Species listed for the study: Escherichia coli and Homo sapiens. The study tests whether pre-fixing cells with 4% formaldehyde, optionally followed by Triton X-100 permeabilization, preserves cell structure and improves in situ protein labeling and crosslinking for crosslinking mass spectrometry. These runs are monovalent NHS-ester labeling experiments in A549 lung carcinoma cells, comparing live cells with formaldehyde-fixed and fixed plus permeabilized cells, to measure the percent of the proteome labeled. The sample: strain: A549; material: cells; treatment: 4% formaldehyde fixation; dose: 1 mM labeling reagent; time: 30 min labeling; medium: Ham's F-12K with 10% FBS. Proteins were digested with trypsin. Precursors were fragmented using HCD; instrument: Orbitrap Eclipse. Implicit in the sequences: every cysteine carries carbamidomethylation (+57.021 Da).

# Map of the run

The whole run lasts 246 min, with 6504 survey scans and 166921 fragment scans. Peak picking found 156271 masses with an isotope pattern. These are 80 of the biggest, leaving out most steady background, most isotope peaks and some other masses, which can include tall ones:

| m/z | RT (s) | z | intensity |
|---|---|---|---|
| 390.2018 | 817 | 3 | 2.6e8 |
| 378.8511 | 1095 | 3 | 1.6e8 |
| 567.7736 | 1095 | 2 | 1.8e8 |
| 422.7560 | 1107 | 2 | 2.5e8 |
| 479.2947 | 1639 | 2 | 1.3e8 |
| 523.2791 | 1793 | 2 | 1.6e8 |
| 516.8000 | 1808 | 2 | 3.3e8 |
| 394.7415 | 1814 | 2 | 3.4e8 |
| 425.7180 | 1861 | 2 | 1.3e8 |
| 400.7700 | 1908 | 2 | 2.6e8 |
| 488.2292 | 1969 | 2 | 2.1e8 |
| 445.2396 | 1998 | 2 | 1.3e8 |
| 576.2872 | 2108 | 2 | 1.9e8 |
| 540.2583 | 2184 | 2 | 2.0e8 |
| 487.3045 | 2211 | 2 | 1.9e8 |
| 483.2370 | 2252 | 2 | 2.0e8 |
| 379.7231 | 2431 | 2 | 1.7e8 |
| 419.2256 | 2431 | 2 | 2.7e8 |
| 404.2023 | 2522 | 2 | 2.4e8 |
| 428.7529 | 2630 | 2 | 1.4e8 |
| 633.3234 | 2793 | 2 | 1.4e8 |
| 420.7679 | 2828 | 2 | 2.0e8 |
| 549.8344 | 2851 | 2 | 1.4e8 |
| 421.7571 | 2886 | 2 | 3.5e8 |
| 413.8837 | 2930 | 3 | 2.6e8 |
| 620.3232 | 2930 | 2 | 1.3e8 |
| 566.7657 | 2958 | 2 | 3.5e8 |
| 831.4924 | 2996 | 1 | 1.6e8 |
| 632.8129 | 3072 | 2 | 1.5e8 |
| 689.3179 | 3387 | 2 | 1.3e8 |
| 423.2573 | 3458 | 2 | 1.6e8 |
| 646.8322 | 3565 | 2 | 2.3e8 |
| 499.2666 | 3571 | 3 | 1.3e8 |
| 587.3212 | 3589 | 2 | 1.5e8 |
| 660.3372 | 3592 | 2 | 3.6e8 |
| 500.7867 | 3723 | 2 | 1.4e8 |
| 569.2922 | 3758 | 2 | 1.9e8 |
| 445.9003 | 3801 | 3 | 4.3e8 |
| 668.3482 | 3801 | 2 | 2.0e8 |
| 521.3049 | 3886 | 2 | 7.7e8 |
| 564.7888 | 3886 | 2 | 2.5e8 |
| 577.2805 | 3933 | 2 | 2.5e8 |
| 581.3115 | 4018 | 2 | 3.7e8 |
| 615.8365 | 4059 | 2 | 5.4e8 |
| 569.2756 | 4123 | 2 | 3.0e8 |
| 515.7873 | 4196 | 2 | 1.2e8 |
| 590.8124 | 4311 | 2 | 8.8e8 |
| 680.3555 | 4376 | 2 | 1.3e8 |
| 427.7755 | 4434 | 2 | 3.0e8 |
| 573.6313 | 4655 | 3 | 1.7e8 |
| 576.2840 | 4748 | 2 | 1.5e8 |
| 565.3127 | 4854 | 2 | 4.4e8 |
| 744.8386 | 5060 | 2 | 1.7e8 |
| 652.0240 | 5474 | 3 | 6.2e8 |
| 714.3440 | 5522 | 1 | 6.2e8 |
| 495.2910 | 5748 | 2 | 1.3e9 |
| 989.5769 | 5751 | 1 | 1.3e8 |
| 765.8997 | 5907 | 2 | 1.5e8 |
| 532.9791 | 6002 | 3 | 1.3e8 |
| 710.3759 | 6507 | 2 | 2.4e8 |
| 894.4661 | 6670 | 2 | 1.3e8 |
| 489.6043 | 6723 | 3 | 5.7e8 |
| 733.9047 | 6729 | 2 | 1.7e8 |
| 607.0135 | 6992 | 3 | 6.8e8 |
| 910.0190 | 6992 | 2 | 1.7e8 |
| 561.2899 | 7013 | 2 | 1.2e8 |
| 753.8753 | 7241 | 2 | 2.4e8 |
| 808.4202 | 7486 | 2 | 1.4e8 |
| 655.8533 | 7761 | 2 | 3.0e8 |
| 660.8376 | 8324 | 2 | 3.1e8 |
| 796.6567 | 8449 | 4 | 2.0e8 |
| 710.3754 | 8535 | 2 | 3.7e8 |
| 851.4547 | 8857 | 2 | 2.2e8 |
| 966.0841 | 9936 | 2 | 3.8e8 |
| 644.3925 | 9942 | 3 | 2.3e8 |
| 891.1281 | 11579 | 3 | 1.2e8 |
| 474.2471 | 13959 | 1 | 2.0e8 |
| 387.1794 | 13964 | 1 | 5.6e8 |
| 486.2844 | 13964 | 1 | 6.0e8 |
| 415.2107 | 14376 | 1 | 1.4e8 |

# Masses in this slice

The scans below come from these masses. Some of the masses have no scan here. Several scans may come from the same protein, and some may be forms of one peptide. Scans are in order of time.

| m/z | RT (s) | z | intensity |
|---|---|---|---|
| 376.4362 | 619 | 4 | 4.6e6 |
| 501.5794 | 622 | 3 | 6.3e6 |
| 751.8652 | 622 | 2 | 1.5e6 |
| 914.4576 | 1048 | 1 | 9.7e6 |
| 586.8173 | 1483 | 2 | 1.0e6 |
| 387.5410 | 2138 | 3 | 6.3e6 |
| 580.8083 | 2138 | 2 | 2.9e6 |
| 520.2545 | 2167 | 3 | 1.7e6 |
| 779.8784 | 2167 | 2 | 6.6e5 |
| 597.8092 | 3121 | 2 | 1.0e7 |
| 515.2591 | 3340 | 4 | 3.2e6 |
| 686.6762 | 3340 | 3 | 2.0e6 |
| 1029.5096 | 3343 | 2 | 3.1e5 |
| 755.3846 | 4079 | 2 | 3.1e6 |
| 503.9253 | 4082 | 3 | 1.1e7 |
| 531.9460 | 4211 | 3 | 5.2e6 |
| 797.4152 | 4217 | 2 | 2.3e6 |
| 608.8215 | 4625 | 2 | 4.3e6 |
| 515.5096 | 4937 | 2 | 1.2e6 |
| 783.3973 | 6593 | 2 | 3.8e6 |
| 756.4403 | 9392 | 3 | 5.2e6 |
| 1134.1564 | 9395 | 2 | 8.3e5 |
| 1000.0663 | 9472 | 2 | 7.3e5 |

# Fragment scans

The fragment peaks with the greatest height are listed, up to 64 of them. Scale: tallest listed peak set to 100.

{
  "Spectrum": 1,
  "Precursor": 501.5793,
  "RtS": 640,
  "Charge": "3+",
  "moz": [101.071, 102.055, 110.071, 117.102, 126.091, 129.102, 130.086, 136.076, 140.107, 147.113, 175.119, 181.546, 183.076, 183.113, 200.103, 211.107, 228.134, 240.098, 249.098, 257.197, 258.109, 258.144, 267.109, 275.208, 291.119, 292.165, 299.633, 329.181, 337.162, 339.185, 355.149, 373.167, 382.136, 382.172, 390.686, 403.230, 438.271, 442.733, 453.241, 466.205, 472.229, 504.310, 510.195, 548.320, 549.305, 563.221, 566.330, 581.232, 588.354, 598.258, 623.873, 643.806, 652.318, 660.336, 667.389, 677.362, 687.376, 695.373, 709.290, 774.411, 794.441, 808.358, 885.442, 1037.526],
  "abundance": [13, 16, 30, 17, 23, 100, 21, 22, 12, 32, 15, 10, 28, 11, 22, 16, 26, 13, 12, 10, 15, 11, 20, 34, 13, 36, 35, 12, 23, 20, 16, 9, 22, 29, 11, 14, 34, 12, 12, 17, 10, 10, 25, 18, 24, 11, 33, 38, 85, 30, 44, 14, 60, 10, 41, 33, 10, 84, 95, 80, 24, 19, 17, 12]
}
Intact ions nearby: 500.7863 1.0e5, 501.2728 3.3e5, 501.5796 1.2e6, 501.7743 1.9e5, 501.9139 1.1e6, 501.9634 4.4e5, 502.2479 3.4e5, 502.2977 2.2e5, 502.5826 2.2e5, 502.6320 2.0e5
Shortlist:
- AQHEDQVEQYKK, 99%
Fragment ions: {"101.071": "imm. Q", "102.055": "imm. E", "110.071": "imm. H", "129.102": "y1-H2O", "130.086": "y1-NH3", "136.076": "imm. Y", "147.113": "y1", "183.076": "b2-NH3", "200.103": "b2", "228.134": "int(QV)", "240.098": "int(EQ-H2O)", "249.098": "int(HE-H2O)", "257.197": "y2-H2O", "258.109": "int(EQ)", "267.109": "int(HE)", "275.208": "y2", "291.119": "b5^2+", "292.165": "int(YK)", "337.162": "b3", "339.185": "y5-H2O^2+", "355.149": "b6^2+", "382.136": "int(HED)", "438.271": "y3", "453.241": "y7-NH3^2+", "466.205": "b4", "510.195": "int(QHED)", "548.320": "y4-H2O", "549.305": "y4-NH3", "563.221": "b5-H2O", "566.330": "y4", "581.232": "b5", "643.806": "y10-NH3^2+", "652.318": "y10^2+", "677.362": "y5-H2O", "695.373": "y5", "709.290": "b6", "794.441": "y6", "808.358": "b7", "1037.526": "y8"}

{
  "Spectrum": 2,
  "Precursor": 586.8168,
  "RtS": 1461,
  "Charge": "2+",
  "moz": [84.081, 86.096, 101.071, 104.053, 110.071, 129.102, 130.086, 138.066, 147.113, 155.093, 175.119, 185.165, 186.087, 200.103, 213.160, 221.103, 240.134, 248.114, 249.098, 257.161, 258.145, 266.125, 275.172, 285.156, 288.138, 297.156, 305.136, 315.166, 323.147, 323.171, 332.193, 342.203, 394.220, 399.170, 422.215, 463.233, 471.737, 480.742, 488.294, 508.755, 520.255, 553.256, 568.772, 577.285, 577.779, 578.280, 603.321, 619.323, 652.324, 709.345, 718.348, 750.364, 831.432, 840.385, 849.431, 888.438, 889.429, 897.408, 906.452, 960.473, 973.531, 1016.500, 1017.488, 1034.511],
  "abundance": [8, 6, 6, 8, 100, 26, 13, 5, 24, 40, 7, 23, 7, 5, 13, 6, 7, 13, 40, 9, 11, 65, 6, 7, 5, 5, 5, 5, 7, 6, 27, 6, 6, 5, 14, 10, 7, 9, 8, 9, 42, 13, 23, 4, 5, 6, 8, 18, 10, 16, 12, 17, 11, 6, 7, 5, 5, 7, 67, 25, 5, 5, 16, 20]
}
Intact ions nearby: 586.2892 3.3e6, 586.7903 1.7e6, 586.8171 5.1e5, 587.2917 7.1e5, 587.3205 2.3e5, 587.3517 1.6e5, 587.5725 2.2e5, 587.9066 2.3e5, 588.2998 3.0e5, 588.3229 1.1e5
Shortlist:
- LVEIDN[+0.9840]GKQR, 90%
Fragment ions: {"84.081": "imm. K-NH3", "86.096": "imm. L/I", "101.071": "imm. Q", "175.119": "y1", "185.165": "a2", "213.160": "b2", "342.203": "b3", "471.737": "y8-H2O^2+", "480.742": "y8^2+", "488.294": "y4", "603.321": "y5", "718.348": "y6", "831.432": "y7", "960.473": "y8"}

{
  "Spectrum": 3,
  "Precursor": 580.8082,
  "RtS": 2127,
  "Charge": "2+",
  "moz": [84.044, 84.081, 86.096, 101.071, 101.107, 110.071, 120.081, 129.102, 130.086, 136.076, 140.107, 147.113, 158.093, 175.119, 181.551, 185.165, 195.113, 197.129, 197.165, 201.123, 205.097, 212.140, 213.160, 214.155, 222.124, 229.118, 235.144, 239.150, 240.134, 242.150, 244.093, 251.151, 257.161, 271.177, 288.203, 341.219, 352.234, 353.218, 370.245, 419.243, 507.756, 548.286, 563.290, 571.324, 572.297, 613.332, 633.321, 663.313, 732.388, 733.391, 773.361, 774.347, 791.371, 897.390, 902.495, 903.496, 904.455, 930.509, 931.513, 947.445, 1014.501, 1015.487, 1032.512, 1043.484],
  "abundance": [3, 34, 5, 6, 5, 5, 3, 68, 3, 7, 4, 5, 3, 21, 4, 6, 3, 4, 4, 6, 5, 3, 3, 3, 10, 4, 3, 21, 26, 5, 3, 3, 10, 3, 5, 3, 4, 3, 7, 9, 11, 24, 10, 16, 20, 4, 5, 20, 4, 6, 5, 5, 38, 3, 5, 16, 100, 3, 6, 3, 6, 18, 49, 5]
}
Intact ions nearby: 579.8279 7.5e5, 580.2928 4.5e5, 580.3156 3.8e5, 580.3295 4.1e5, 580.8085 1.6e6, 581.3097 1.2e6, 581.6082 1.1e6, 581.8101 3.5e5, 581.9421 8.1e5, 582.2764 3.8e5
Shortlist:
- KQLQDEMLR, 99%
Fragment ions: {"84.044": "imm. E-H2O", "84.081": "imm. K-NH3", "86.096": "imm. L/I", "101.071": "imm. Q", "101.107": "a1", "158.093": "y1-NH3", "175.119": "y1", "214.155": "int(QL-CO)", "239.150": "b2-H2O", "240.134": "b2-NH3", "242.150": "int(QL)", "244.093": "int(QD)", "257.161": "b2", "271.177": "y2-NH3", "288.203": "y2", "352.234": "b3-H2O", "353.218": "b3-NH3", "370.245": "b3", "419.243": "y3", "507.756": "y8-H2O^2+", "548.286": "y4", "572.297": "precursor-NH3^2+", "613.332": "b5", "663.313": "y5", "773.361": "y6-H2O", "774.347": "y6-NH3", "791.371": "y6", "904.455": "y7", "1014.501": "y8-H2O", "1015.487": "y8-NH3", "1032.512": "y8"}

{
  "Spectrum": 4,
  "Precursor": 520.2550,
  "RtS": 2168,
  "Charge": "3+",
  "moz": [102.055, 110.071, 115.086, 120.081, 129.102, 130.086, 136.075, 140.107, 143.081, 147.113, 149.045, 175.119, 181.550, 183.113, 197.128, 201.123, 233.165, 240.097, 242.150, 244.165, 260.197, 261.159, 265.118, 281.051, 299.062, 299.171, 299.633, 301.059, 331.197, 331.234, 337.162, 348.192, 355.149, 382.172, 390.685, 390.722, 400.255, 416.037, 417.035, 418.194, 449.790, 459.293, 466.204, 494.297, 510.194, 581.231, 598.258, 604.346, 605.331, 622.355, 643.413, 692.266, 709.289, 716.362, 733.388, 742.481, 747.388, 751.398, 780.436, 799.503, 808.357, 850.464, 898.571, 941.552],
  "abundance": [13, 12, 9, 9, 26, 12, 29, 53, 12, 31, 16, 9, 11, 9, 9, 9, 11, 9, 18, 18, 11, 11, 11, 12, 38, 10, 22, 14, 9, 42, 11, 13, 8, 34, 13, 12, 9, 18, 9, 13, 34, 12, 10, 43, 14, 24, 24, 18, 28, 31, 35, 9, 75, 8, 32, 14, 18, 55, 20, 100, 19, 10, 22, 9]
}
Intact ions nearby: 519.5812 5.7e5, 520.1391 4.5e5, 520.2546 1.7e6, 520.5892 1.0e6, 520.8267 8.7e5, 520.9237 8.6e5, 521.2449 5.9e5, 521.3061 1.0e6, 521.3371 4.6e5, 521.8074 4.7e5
Compared with scan 1, this peptide measures about 56.03 Da heavier. Recurring here: that scan's b3, b4, b5, b6, b6^2+, b7 and y1. Moved by the same mass: that scan's y2 to 331.234, y3 to 494.297, y4 to 622.355, y5 to 751.398, y6 to 850.464.
Shortlist:
- AQHEDQVEQYK[+56.0262]K, 90%
Fragment ions: {"102.055": "imm. E", "110.071": "imm. H", "129.102": "y1-H2O", "130.086": "y1-NH3", "136.075": "imm. Y", "147.113": "y1", "331.234": "y2", "337.162": "b3", "355.149": "b6^2+", "466.204": "b4", "494.297": "y3", "510.194": "int(QHED)", "581.231": "b5", "604.346": "y4-H2O", "605.331": "y4-NH3", "622.355": "y4", "692.266": "b6-NH3", "709.289": "b6", "733.388": "y5-H2O", "751.398": "y5", "808.357": "b7", "850.464": "y6"}

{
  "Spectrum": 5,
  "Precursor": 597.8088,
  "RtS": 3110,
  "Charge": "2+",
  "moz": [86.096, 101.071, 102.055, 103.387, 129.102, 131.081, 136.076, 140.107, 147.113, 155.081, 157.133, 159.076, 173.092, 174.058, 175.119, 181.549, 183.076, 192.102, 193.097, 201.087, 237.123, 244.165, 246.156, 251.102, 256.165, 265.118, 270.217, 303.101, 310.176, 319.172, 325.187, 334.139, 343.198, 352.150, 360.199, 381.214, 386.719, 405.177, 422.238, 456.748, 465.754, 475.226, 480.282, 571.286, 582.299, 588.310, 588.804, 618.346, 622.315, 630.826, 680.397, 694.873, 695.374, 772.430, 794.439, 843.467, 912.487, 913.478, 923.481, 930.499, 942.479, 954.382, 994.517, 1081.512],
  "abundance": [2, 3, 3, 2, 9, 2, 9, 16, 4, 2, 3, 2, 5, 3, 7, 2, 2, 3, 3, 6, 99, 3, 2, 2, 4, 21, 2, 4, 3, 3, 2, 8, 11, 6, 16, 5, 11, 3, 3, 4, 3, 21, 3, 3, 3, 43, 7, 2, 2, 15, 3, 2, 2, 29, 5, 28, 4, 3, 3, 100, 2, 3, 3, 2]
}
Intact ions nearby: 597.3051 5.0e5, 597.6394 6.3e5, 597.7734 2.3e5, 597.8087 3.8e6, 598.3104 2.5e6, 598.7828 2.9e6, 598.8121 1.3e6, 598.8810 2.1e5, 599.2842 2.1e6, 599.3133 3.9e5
Shortlist:
- TYSAK[+56.0262]LDNAR, 90%
Fragment ions: {"86.096": "imm. L/I", "131.081": "int(SA-CO)", "136.076": "imm. Y", "159.076": "int(SA)", "175.119": "y1", "237.123": "a2", "246.156": "y2", "251.102": "int(YS)", "256.165": "int(AK[+56.0262])", "265.118": "b2", "325.187": "int(SAK[+56.0262]-H2O)", "334.139": "b3-H2O", "343.198": "int(SAK[+56.0262])", "352.150": "b3", "360.199": "y3", "386.719": "y6^2+", "405.177": "b4-H2O", "422.238": "y7^2+", "456.748": "y8-H2O^2+", "465.754": "y8^2+", "475.226": "y4", "571.286": "y5-NH3", "588.310": "y5", "588.804": "precursor-H2O^2+", "772.430": "y6", "843.467": "y7", "912.487": "y8-H2O", "913.478": "y8-NH3", "930.499": "y8"}

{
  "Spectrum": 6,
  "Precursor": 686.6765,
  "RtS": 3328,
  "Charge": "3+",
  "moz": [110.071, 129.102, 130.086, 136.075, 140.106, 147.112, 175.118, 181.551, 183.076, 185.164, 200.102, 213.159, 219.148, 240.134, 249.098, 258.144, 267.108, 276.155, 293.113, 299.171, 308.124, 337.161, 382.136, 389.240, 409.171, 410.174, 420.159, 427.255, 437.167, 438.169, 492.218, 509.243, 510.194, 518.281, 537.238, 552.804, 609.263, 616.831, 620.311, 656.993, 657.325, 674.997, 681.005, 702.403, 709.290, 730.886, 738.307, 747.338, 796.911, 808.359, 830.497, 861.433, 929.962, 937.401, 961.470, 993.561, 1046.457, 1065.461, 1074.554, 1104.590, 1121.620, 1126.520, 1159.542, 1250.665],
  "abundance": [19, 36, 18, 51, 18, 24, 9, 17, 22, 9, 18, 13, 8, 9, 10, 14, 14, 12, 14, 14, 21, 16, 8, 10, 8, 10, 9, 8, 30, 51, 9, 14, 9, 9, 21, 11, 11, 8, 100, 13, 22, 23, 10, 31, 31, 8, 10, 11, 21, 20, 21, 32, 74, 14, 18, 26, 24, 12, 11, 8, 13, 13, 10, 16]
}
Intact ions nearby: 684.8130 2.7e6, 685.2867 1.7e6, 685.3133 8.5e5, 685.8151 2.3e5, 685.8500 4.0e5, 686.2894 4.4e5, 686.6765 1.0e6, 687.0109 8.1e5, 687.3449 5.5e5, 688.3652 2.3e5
Relative to scan 4, the neutral mass is about 499.26 Da heavier. Shared peaks include that scan's b3, b6, b7 and y1. Moved by the same mass: scan 4's y2 to 830.497 (y6 here), y3 to 993.561 (y7 here), y4 to 1121.620 (y8 here), y5 to 1250.665 (y9 here).
Shortlist:
- AQHEDQVEQYKK[+56.0262]ELEK, 90%
Fragment ions: {"110.071": "imm. H", "129.102": "y1-H2O", "130.086": "y1-NH3", "136.075": "imm. Y", "147.112": "y1", "183.076": "b2-NH3", "200.102": "b2", "249.098": "int(HE-H2O)", "258.144": "y2-H2O", "267.108": "int(HE)", "276.155": "y2", "337.161": "b3", "382.136": "int(HED)", "389.240": "y3", "427.255": "int(K[+56.0262]EL)", "510.194": "int(QHED)", "518.281": "y4", "552.804": "y8-NH3^2+", "616.831": "y9-H2O^2+", "620.311": "y14^3+", "681.005": "precursor-NH3^3+", "702.403": "y5", "709.290": "b6", "730.886": "y11-NH3^2+", "796.911": "y12^2+", "808.359": "b7", "830.497": "y6", "861.433": "y13^2+", "929.962": "y14^2+", "937.401": "b8", "993.561": "y7", "1065.461": "b9", "1104.590": "y8-NH3", "1121.620": "y8", "1250.665": "y9"}

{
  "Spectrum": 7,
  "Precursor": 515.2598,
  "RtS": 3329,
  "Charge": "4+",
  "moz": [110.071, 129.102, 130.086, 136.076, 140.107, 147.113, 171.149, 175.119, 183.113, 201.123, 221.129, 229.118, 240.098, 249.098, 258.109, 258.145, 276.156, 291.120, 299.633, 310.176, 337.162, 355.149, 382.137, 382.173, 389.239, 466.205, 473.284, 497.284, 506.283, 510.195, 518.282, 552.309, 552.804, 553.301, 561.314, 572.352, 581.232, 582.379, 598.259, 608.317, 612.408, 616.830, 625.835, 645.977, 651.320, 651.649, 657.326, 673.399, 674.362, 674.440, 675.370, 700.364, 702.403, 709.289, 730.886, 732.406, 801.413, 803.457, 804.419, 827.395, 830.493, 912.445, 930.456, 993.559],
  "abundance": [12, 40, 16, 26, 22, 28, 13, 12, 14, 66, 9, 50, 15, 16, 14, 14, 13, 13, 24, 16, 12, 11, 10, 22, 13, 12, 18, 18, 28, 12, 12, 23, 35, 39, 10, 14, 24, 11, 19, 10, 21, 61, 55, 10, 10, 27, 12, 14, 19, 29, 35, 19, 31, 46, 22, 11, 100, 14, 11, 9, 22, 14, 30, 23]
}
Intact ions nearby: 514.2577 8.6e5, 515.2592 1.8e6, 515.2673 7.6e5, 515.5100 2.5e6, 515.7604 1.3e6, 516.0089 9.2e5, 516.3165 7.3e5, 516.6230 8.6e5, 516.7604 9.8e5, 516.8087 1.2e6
The same neutral mass as scan 6, in a different charge state and at about the same time. Shared peaks include that scan's b6, y1, y2, y3, y4, y5, y6 and y7.
Shortlist:
- AQHEDQVEQYKK[+56.0262]ELEK, 85%
- another sequence or form, 15%
Fragment ions: {"110.071": "imm. H", "129.102": "y1-H2O", "130.086": "y1-NH3", "136.076": "imm. Y", "147.113": "y1", "201.123": "int(VE-CO)", "229.118": "int(VE)", "240.098": "int(EQ-H2O)", "258.109": "int(EQ)", "258.145": "y2-H2O", "276.156": "y2", "291.120": "b5^2+", "337.162": "b3", "355.149": "b6^2+", "382.137": "int(HED)", "389.239": "y3", "466.205": "b4", "497.284": "y7^2+", "510.195": "int(QHED)", "518.282": "y4", "552.309": "y8-H2O^2+", "552.804": "y8-NH3^2+", "553.301": "y8-NH3^2+ isotope", "561.314": "y8^2+", "581.232": "b5", "616.830": "y9-H2O^2+", "625.835": "y9^2+", "675.370": "y10^2+", "702.403": "y5", "709.289": "b6", "730.886": "y11-NH3^2+", "830.493": "y6", "993.559": "y7"}

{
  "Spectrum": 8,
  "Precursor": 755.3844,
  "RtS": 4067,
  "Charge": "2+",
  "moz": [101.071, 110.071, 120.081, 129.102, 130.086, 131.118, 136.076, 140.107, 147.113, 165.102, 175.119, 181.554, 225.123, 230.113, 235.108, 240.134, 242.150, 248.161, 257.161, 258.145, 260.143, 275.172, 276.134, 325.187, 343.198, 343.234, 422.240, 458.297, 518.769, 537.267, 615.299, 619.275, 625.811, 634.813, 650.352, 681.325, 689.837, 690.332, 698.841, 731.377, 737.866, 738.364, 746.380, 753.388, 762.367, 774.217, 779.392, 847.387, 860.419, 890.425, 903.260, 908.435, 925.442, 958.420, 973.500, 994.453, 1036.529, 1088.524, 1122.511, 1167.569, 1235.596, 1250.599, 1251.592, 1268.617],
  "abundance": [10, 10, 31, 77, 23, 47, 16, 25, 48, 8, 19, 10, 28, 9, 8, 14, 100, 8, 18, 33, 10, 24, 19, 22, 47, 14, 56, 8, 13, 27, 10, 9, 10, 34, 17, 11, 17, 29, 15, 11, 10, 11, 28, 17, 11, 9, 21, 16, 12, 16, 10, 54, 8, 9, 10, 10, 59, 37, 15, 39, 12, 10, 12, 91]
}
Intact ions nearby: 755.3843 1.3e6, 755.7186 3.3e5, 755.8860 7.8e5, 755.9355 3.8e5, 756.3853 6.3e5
Shortlist:
- LQTMKEELDFQK, 99%
Fragment ions: {"101.071": "imm. Q", "120.081": "imm. F", "129.102": "y1-H2O", "130.086": "y1-NH3", "147.113": "y1", "225.123": "b2-NH3", "230.113": "int(QT)", "242.150": "b2", "257.161": "y2-H2O", "258.145": "y2-NH3", "260.143": "int(MK)", "275.172": "y2", "276.134": "int(FQ)", "325.187": "b3-H2O", "343.198": "b3", "422.240": "y3", "518.769": "y8^2+", "537.267": "y4", "625.811": "y10-H2O^2+", "634.813": "y10^2+", "650.352": "y5", "689.837": "y11-H2O^2+", "690.332": "y11-NH3^2+", "698.841": "y11^2+", "731.377": "b6", "746.380": "precursor-H2O^2+", "762.367": "y6-NH3", "779.392": "y6", "860.419": "b7", "890.425": "y7-H2O", "908.435": "y7", "973.500": "b8", "1036.529": "y8", "1088.524": "b9", "1167.569": "y9", "1235.596": "b10", "1250.599": "y10-H2O", "1251.592": "y10-NH3", "1268.617": "y10"}

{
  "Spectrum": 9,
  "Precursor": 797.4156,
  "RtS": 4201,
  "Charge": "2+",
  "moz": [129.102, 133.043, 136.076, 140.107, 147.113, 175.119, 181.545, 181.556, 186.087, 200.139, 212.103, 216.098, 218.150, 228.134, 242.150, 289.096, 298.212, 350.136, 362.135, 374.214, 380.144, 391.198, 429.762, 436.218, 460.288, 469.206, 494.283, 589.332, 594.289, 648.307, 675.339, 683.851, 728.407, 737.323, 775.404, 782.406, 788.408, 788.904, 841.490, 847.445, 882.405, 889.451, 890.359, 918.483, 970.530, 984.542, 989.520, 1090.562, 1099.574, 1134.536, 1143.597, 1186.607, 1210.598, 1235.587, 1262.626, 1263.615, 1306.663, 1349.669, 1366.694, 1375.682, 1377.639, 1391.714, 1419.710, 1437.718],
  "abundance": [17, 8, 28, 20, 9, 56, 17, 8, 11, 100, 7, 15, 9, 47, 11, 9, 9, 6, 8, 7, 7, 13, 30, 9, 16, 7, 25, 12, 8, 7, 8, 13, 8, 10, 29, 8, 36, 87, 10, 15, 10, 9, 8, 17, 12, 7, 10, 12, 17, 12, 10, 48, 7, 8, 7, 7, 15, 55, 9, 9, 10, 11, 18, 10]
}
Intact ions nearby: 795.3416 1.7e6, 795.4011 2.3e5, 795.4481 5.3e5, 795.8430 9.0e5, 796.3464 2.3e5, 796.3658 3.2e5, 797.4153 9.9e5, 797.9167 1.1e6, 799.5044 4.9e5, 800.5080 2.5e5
Shortlist:
- NIYSEELRETK[+56.0262]R, 90%
Fragment ions: {"136.076": "imm. Y", "175.119": "y1", "200.139": "a2", "228.134": "b2", "362.135": "int(YSE-H2O)", "380.144": "int(YSE)", "391.198": "b3", "429.762": "y6^2+", "460.288": "y3", "494.283": "y7^2+", "589.332": "y4", "675.339": "y10-NH3^2+", "683.851": "y10^2+", "728.407": "y5-NH3", "788.408": "precursor-H2O^2+", "788.904": "precursor-NH3^2+", "841.490": "y6-NH3", "970.530": "y7-NH3", "1099.574": "y8-NH3", "1134.536": "b9", "1186.607": "y9-NH3", "1235.587": "b10", "1349.669": "y10-NH3", "1366.694": "y10", "1391.714": "a11", "1419.710": "b11"}

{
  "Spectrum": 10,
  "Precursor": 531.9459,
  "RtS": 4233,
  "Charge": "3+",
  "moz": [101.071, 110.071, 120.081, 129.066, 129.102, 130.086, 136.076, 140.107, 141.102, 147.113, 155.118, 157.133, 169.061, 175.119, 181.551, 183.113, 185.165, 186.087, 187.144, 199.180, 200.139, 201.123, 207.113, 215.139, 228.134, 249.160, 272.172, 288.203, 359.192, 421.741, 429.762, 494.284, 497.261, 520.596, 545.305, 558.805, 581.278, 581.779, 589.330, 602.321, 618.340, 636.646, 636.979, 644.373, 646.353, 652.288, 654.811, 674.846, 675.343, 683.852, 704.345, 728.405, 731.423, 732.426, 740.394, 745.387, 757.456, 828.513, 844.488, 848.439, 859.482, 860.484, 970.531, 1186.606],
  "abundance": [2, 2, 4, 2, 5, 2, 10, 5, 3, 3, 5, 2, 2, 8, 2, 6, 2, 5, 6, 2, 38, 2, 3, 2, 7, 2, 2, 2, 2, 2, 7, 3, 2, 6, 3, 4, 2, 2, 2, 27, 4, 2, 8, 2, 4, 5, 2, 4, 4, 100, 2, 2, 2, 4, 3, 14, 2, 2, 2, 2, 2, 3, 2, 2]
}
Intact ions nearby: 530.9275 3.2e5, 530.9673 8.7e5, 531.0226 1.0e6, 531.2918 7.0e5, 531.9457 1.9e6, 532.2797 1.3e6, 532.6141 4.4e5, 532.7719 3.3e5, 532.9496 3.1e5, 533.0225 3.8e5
The same neutral mass as scan 9, at another charge. Recurring here: that scan's b2, y1, y4, y6^2+, y7^2+ and y10^2+.
Shortlist:
- NIYSEELRETK[+56.0262]R, 85%
- another sequence or form, 15%
Fragment ions: {"136.076": "imm. Y", "175.119": "y1", "200.139": "a2", "228.134": "b2", "429.762": "y6^2+", "494.284": "y7^2+", "558.805": "y8^2+", "589.330": "y4", "602.321": "y9^2+", "674.846": "y10-H2O^2+", "675.343": "y10-NH3^2+", "683.852": "y10^2+", "728.405": "y5-NH3", "740.394": "y11^2+", "970.531": "y7-NH3", "1186.606": "y9-NH3"}

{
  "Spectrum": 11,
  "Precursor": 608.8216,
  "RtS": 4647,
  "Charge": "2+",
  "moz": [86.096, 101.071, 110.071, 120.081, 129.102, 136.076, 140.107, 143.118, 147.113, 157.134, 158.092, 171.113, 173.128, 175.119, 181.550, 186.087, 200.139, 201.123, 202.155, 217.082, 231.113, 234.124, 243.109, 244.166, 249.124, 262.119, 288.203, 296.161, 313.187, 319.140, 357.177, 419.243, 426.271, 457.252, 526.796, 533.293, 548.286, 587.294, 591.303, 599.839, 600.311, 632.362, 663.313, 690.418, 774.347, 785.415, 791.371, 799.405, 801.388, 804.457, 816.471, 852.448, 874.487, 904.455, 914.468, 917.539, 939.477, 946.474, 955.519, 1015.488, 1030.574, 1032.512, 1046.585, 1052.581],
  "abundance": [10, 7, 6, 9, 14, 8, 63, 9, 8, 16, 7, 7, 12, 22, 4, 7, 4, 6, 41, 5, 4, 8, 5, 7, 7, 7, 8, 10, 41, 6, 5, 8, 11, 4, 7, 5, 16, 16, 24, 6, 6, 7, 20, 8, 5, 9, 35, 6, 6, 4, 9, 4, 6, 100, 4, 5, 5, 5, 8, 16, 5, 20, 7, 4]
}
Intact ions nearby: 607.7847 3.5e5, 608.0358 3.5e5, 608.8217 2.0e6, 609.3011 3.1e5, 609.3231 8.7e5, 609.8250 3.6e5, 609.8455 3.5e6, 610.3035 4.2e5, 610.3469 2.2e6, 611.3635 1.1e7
Against scan 3, the neutral mass is about 56.03 Da heavier. Recurring here: that scan's y1, y2, y3, y4, y5, y6, y7 and y8. Shifted by that mass: that scan's b2 to 313.187, b3 to 426.271.
Shortlist:
- K[+56.0262]QLQDEMLR, 90%
Fragment ions: {"86.096": "imm. L/I", "101.071": "imm. Q", "157.134": "a1", "158.092": "y1-NH3", "175.119": "y1", "288.203": "y2", "296.161": "b2-NH3", "313.187": "b2", "357.177": "int(LQD)", "419.243": "y3", "426.271": "b3", "548.286": "y4", "600.311": "precursor-NH3^2+", "663.313": "y5", "774.347": "y6-NH3", "791.371": "y6", "904.455": "y7", "1015.488": "y8-NH3", "1032.512": "y8"}

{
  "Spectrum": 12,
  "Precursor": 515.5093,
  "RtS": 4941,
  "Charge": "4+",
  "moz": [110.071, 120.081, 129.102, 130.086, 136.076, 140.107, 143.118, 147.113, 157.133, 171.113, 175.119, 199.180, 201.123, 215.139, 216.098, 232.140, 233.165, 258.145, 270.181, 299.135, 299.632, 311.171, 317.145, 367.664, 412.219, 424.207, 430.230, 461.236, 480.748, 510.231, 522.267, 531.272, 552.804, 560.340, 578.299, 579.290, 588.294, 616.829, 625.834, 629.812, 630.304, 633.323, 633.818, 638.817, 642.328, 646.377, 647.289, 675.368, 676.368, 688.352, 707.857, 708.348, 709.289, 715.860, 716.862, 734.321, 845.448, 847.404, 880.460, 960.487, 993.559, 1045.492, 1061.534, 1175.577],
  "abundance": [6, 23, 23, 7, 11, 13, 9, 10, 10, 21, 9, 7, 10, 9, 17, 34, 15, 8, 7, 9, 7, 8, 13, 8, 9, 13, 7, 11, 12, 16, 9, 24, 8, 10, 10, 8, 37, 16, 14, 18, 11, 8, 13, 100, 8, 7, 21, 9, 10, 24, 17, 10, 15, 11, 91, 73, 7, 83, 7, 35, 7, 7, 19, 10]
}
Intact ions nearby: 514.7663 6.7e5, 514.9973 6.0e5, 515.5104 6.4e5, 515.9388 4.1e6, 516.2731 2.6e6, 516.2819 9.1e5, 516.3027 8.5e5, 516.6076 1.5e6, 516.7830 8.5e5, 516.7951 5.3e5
Shortlist:
- AQHEDQVEQYK[+56.0262]KELEK as its M+1 isotope, 40%
- another sequence or form, 60%
Fragment ions: {"110.071": "imm. H", "129.102": "y1-H2O", "130.086": "y1-NH3", "136.076": "imm. Y", "147.113": "y1", "258.145": "y2-H2O", "552.804": "y8-NH3^2+", "616.829": "y9-H2O^2+", "625.834": "y9^2+", "646.377": "y5", "675.368": "y10^2+", "709.289": "b6", "993.559": "y7"}

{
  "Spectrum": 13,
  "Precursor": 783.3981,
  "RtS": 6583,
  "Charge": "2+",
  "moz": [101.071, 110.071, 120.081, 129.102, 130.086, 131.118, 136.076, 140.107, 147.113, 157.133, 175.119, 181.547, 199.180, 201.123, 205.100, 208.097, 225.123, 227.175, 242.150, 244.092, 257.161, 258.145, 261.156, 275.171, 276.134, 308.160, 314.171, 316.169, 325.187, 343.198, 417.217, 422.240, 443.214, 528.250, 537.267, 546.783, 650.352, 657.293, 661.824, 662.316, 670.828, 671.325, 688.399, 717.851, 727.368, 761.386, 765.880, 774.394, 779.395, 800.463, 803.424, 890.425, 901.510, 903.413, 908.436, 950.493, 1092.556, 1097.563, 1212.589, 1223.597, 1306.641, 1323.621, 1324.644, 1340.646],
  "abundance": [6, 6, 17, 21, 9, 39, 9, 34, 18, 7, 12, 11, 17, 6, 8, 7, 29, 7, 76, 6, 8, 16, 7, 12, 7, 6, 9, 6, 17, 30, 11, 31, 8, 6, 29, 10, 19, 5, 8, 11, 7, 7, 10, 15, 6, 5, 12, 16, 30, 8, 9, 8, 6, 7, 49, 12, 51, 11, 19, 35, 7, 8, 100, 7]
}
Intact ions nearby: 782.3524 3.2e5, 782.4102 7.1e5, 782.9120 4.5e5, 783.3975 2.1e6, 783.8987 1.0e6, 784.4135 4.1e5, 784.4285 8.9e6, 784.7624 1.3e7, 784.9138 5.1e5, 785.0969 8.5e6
Relative to scan 8, the neutral mass is about 56.03 Da heavier. Recurring here: that scan's b3, y1, y2, y3, y4, y5, y6 and y7. Moved by the same mass, divided by the ion's charge: that scan's y8 to 1092.556, y8^2+ to 546.783, y9 to 1223.597, y10 to 1324.644.
Shortlist:
- LQTMK[+56.0262]EELDFQK, 90%
Fragment ions: {"101.071": "imm. Q", "120.081": "imm. F", "129.102": "y1-H2O", "130.086": "y1-NH3", "147.113": "y1", "225.123": "b2-NH3", "242.150": "b2", "257.161": "y2-H2O", "258.145": "y2-NH3", "275.171": "y2", "276.134": "int(FQ)", "314.171": "int(K[+56.0262]E)", "316.169": "int(MK[+56.0262])", "325.187": "b3-H2O", "343.198": "b3", "417.217": "int(TMK[+56.0262])", "422.240": "y3", "443.214": "int(K[+56.0262]EE)", "537.267": "y4", "546.783": "y8^2+", "650.352": "y5", "717.851": "y11-H2O^2+", "761.386": "y6-H2O", "774.394": "precursor-H2O^2+", "779.395": "y6", "890.425": "y7-H2O", "908.436": "y7", "1092.556": "y8", "1223.597": "y9", "1306.641": "y10-H2O", "1324.644": "y10"}

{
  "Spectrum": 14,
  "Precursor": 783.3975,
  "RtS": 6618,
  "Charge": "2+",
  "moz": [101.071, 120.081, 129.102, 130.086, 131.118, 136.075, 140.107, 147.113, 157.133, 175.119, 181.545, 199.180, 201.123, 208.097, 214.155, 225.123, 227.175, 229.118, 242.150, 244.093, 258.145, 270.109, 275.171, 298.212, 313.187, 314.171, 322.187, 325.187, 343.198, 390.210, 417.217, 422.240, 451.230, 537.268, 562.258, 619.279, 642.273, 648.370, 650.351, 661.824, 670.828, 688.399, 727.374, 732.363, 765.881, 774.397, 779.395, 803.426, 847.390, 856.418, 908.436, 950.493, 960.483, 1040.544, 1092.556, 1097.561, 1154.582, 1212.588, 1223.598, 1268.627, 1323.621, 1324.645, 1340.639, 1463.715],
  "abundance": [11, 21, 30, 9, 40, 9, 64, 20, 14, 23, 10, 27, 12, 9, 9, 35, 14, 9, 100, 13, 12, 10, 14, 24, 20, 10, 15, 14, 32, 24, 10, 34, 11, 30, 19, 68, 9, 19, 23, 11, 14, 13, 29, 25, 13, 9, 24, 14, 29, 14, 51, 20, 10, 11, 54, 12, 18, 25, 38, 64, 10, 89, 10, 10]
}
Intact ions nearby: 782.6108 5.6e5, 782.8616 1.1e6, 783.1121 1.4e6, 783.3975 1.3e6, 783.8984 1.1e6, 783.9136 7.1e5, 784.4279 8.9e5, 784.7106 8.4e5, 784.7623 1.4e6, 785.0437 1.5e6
Same precursor as scan 13. Shared peaks include scan 13's y3, y4, y5, y6, y7, y8, y9 and y10.
Shortlist:
- LQTMK[+56.0262]EELDFQK, 90%
Fragment ions: {"101.071": "imm. Q", "120.081": "imm. F", "129.102": "y1-H2O", "130.086": "y1-NH3", "147.113": "y1", "201.123": "int(LD-CO)", "214.155": "a2", "225.123": "b2-NH3", "229.118": "int(LD)", "242.150": "b2", "258.145": "y2-NH3", "275.171": "y2", "314.171": "int(K[+56.0262]E)", "325.187": "b3-H2O", "343.198": "b3", "417.217": "int(TMK[+56.0262])", "422.240": "y3", "537.268": "y4", "650.351": "y5", "774.397": "precursor-H2O^2+", "779.395": "y6", "908.436": "y7", "1092.556": "y8", "1223.598": "y9", "1324.645": "y10"}

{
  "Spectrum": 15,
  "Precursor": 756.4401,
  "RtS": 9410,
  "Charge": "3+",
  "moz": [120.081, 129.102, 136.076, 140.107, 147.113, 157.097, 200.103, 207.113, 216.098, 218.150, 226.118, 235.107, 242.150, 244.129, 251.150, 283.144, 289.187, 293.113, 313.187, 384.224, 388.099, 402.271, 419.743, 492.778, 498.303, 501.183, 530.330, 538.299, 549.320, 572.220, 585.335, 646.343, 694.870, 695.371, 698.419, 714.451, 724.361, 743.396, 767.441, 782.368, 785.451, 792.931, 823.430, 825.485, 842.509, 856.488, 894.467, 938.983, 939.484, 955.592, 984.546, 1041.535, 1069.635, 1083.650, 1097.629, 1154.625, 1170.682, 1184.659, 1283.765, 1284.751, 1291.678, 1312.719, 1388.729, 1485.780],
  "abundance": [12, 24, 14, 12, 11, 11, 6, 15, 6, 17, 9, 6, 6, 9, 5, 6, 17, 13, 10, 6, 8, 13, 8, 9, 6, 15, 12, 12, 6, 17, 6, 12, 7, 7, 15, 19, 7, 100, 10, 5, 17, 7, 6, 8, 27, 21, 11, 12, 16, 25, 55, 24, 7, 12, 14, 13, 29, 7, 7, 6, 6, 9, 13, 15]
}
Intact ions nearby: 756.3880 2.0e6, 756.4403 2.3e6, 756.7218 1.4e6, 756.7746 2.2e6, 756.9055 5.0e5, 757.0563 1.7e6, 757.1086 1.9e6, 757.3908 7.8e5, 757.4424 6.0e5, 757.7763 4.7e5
Shortlist:
- IRIDSLSAQLSQLQK[+56.0262]QLAAK, 90%
Fragment ions: {"129.102": "y1-H2O", "147.113": "y1", "200.103": "int(AQ)", "216.098": "int(SQ)", "218.150": "y2", "242.150": "int(QL)", "289.187": "y3", "313.187": "int(QK[+56.0262])", "384.224": "b7-H2O^2+", "402.271": "y4", "419.743": "b8-H2O^2+", "492.778": "b9^2+", "498.303": "b4", "530.330": "y5", "549.320": "b10^2+", "585.335": "b5", "698.419": "b6", "714.451": "y6", "767.441": "b7-H2O", "785.451": "b7", "825.485": "y7-NH3", "842.509": "y7", "856.488": "b8", "955.592": "y8", "984.546": "b9", "1069.635": "a10", "1083.650": "y9", "1097.629": "b10", "1170.682": "y10", "1184.659": "b11", "1283.765": "y11", "1312.719": "b12"}

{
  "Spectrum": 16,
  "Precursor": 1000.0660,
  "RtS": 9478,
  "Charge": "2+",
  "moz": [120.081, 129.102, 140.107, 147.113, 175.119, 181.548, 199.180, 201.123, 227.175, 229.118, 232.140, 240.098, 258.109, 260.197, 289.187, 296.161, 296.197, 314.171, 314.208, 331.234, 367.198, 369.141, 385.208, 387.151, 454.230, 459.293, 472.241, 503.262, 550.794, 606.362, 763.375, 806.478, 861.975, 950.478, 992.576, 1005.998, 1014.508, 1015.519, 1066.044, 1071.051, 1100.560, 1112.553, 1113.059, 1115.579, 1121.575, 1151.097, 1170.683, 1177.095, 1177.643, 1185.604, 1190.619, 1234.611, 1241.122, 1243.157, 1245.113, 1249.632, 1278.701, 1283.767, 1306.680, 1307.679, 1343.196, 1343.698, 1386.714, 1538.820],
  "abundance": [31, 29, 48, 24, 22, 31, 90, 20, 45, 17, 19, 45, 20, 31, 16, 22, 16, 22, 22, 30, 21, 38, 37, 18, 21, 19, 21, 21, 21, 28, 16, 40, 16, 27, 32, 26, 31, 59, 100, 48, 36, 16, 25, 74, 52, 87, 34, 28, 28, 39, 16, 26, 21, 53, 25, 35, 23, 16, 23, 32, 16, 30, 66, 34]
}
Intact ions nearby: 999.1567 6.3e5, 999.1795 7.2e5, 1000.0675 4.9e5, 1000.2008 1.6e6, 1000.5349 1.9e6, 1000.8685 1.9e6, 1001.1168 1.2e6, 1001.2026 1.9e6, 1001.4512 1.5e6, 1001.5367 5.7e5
Shortlist:
- IDSLSAQLSQLQK[+56.0262]QLAAK as its M+1 isotope, 35%
- another sequence or form, 65%
Fragment ions: {"129.102": "y1-H2O", "147.113": "y1", "201.123": "a2", "229.118": "b2", "289.187": "y3", "1170.683": "y10", "1283.767": "y11"}

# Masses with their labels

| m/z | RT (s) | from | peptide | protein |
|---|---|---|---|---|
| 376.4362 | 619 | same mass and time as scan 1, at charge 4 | AQHEDQVEQYKK | LMNA |
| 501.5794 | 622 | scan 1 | AQHEDQVEQYKK | LMNA |
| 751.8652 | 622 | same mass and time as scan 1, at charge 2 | AQHEDQVEQYKK | LMNA |
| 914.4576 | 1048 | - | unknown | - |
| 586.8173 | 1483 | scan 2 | LVEIDN[+0.9840]GKQR | LMNA |
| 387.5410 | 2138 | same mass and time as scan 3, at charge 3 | KQLQDEMLR | LMNA |
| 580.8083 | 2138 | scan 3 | KQLQDEMLR | LMNA |
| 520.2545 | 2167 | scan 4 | AQHEDQVEQYK[+56.0262]K | LMNA |
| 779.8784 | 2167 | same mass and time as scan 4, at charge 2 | AQHEDQVEQYK[+56.0262]K | LMNA |
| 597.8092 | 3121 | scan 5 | TYSAK[+56.0262]LDNAR | LMNA |
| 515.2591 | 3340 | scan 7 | AQHEDQVEQYKK[+56.0262]ELEK | LMNA |
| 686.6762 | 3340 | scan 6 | AQHEDQVEQYKK[+56.0262]ELEK | LMNA |
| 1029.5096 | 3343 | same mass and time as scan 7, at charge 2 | AQHEDQVEQYKK[+56.0262]ELEK | LMNA |
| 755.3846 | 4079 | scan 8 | LQTMKEELDFQK | LMNA |
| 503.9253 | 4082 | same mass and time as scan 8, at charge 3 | LQTMKEELDFQK | LMNA |
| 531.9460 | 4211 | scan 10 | NIYSEELRETK[+56.0262]R | LMNA |
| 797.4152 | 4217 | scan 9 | NIYSEELRETK[+56.0262]R | LMNA |
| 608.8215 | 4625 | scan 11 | K[+56.0262]QLQDEMLR | LMNA |
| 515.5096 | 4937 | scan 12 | AQHEDQVEQYK[+56.0262]KELEK as its M+1 isotope (only a guess) | LMNA, if the peptide is right |
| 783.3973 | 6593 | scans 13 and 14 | LQTMK[+56.0262]EELDFQK | LMNA |
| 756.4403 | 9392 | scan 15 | IRIDSLSAQLSQLQK[+56.0262]QLAAK | LMNA |
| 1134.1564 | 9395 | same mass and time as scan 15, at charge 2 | IRIDSLSAQLSQLQK[+56.0262]QLAAK | LMNA |
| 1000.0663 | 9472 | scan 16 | IDSLSAQLSQLQK[+56.0262]QLAAK as its M+1 isotope (only a guess) | LMNA, if the peptide is right |

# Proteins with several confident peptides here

- Scans 1, 2, 3, 4, 5, 6, 7, 8, 9, 10, 11, 13, 14 and 15: 8 peptides of Prelamin-A/C (LMNA, P02545). These scans cover residues 181-189, 197-220, 226-235, 250-275 and 297-316 of its 664 residues. Scans 12 and 16 may belong here too.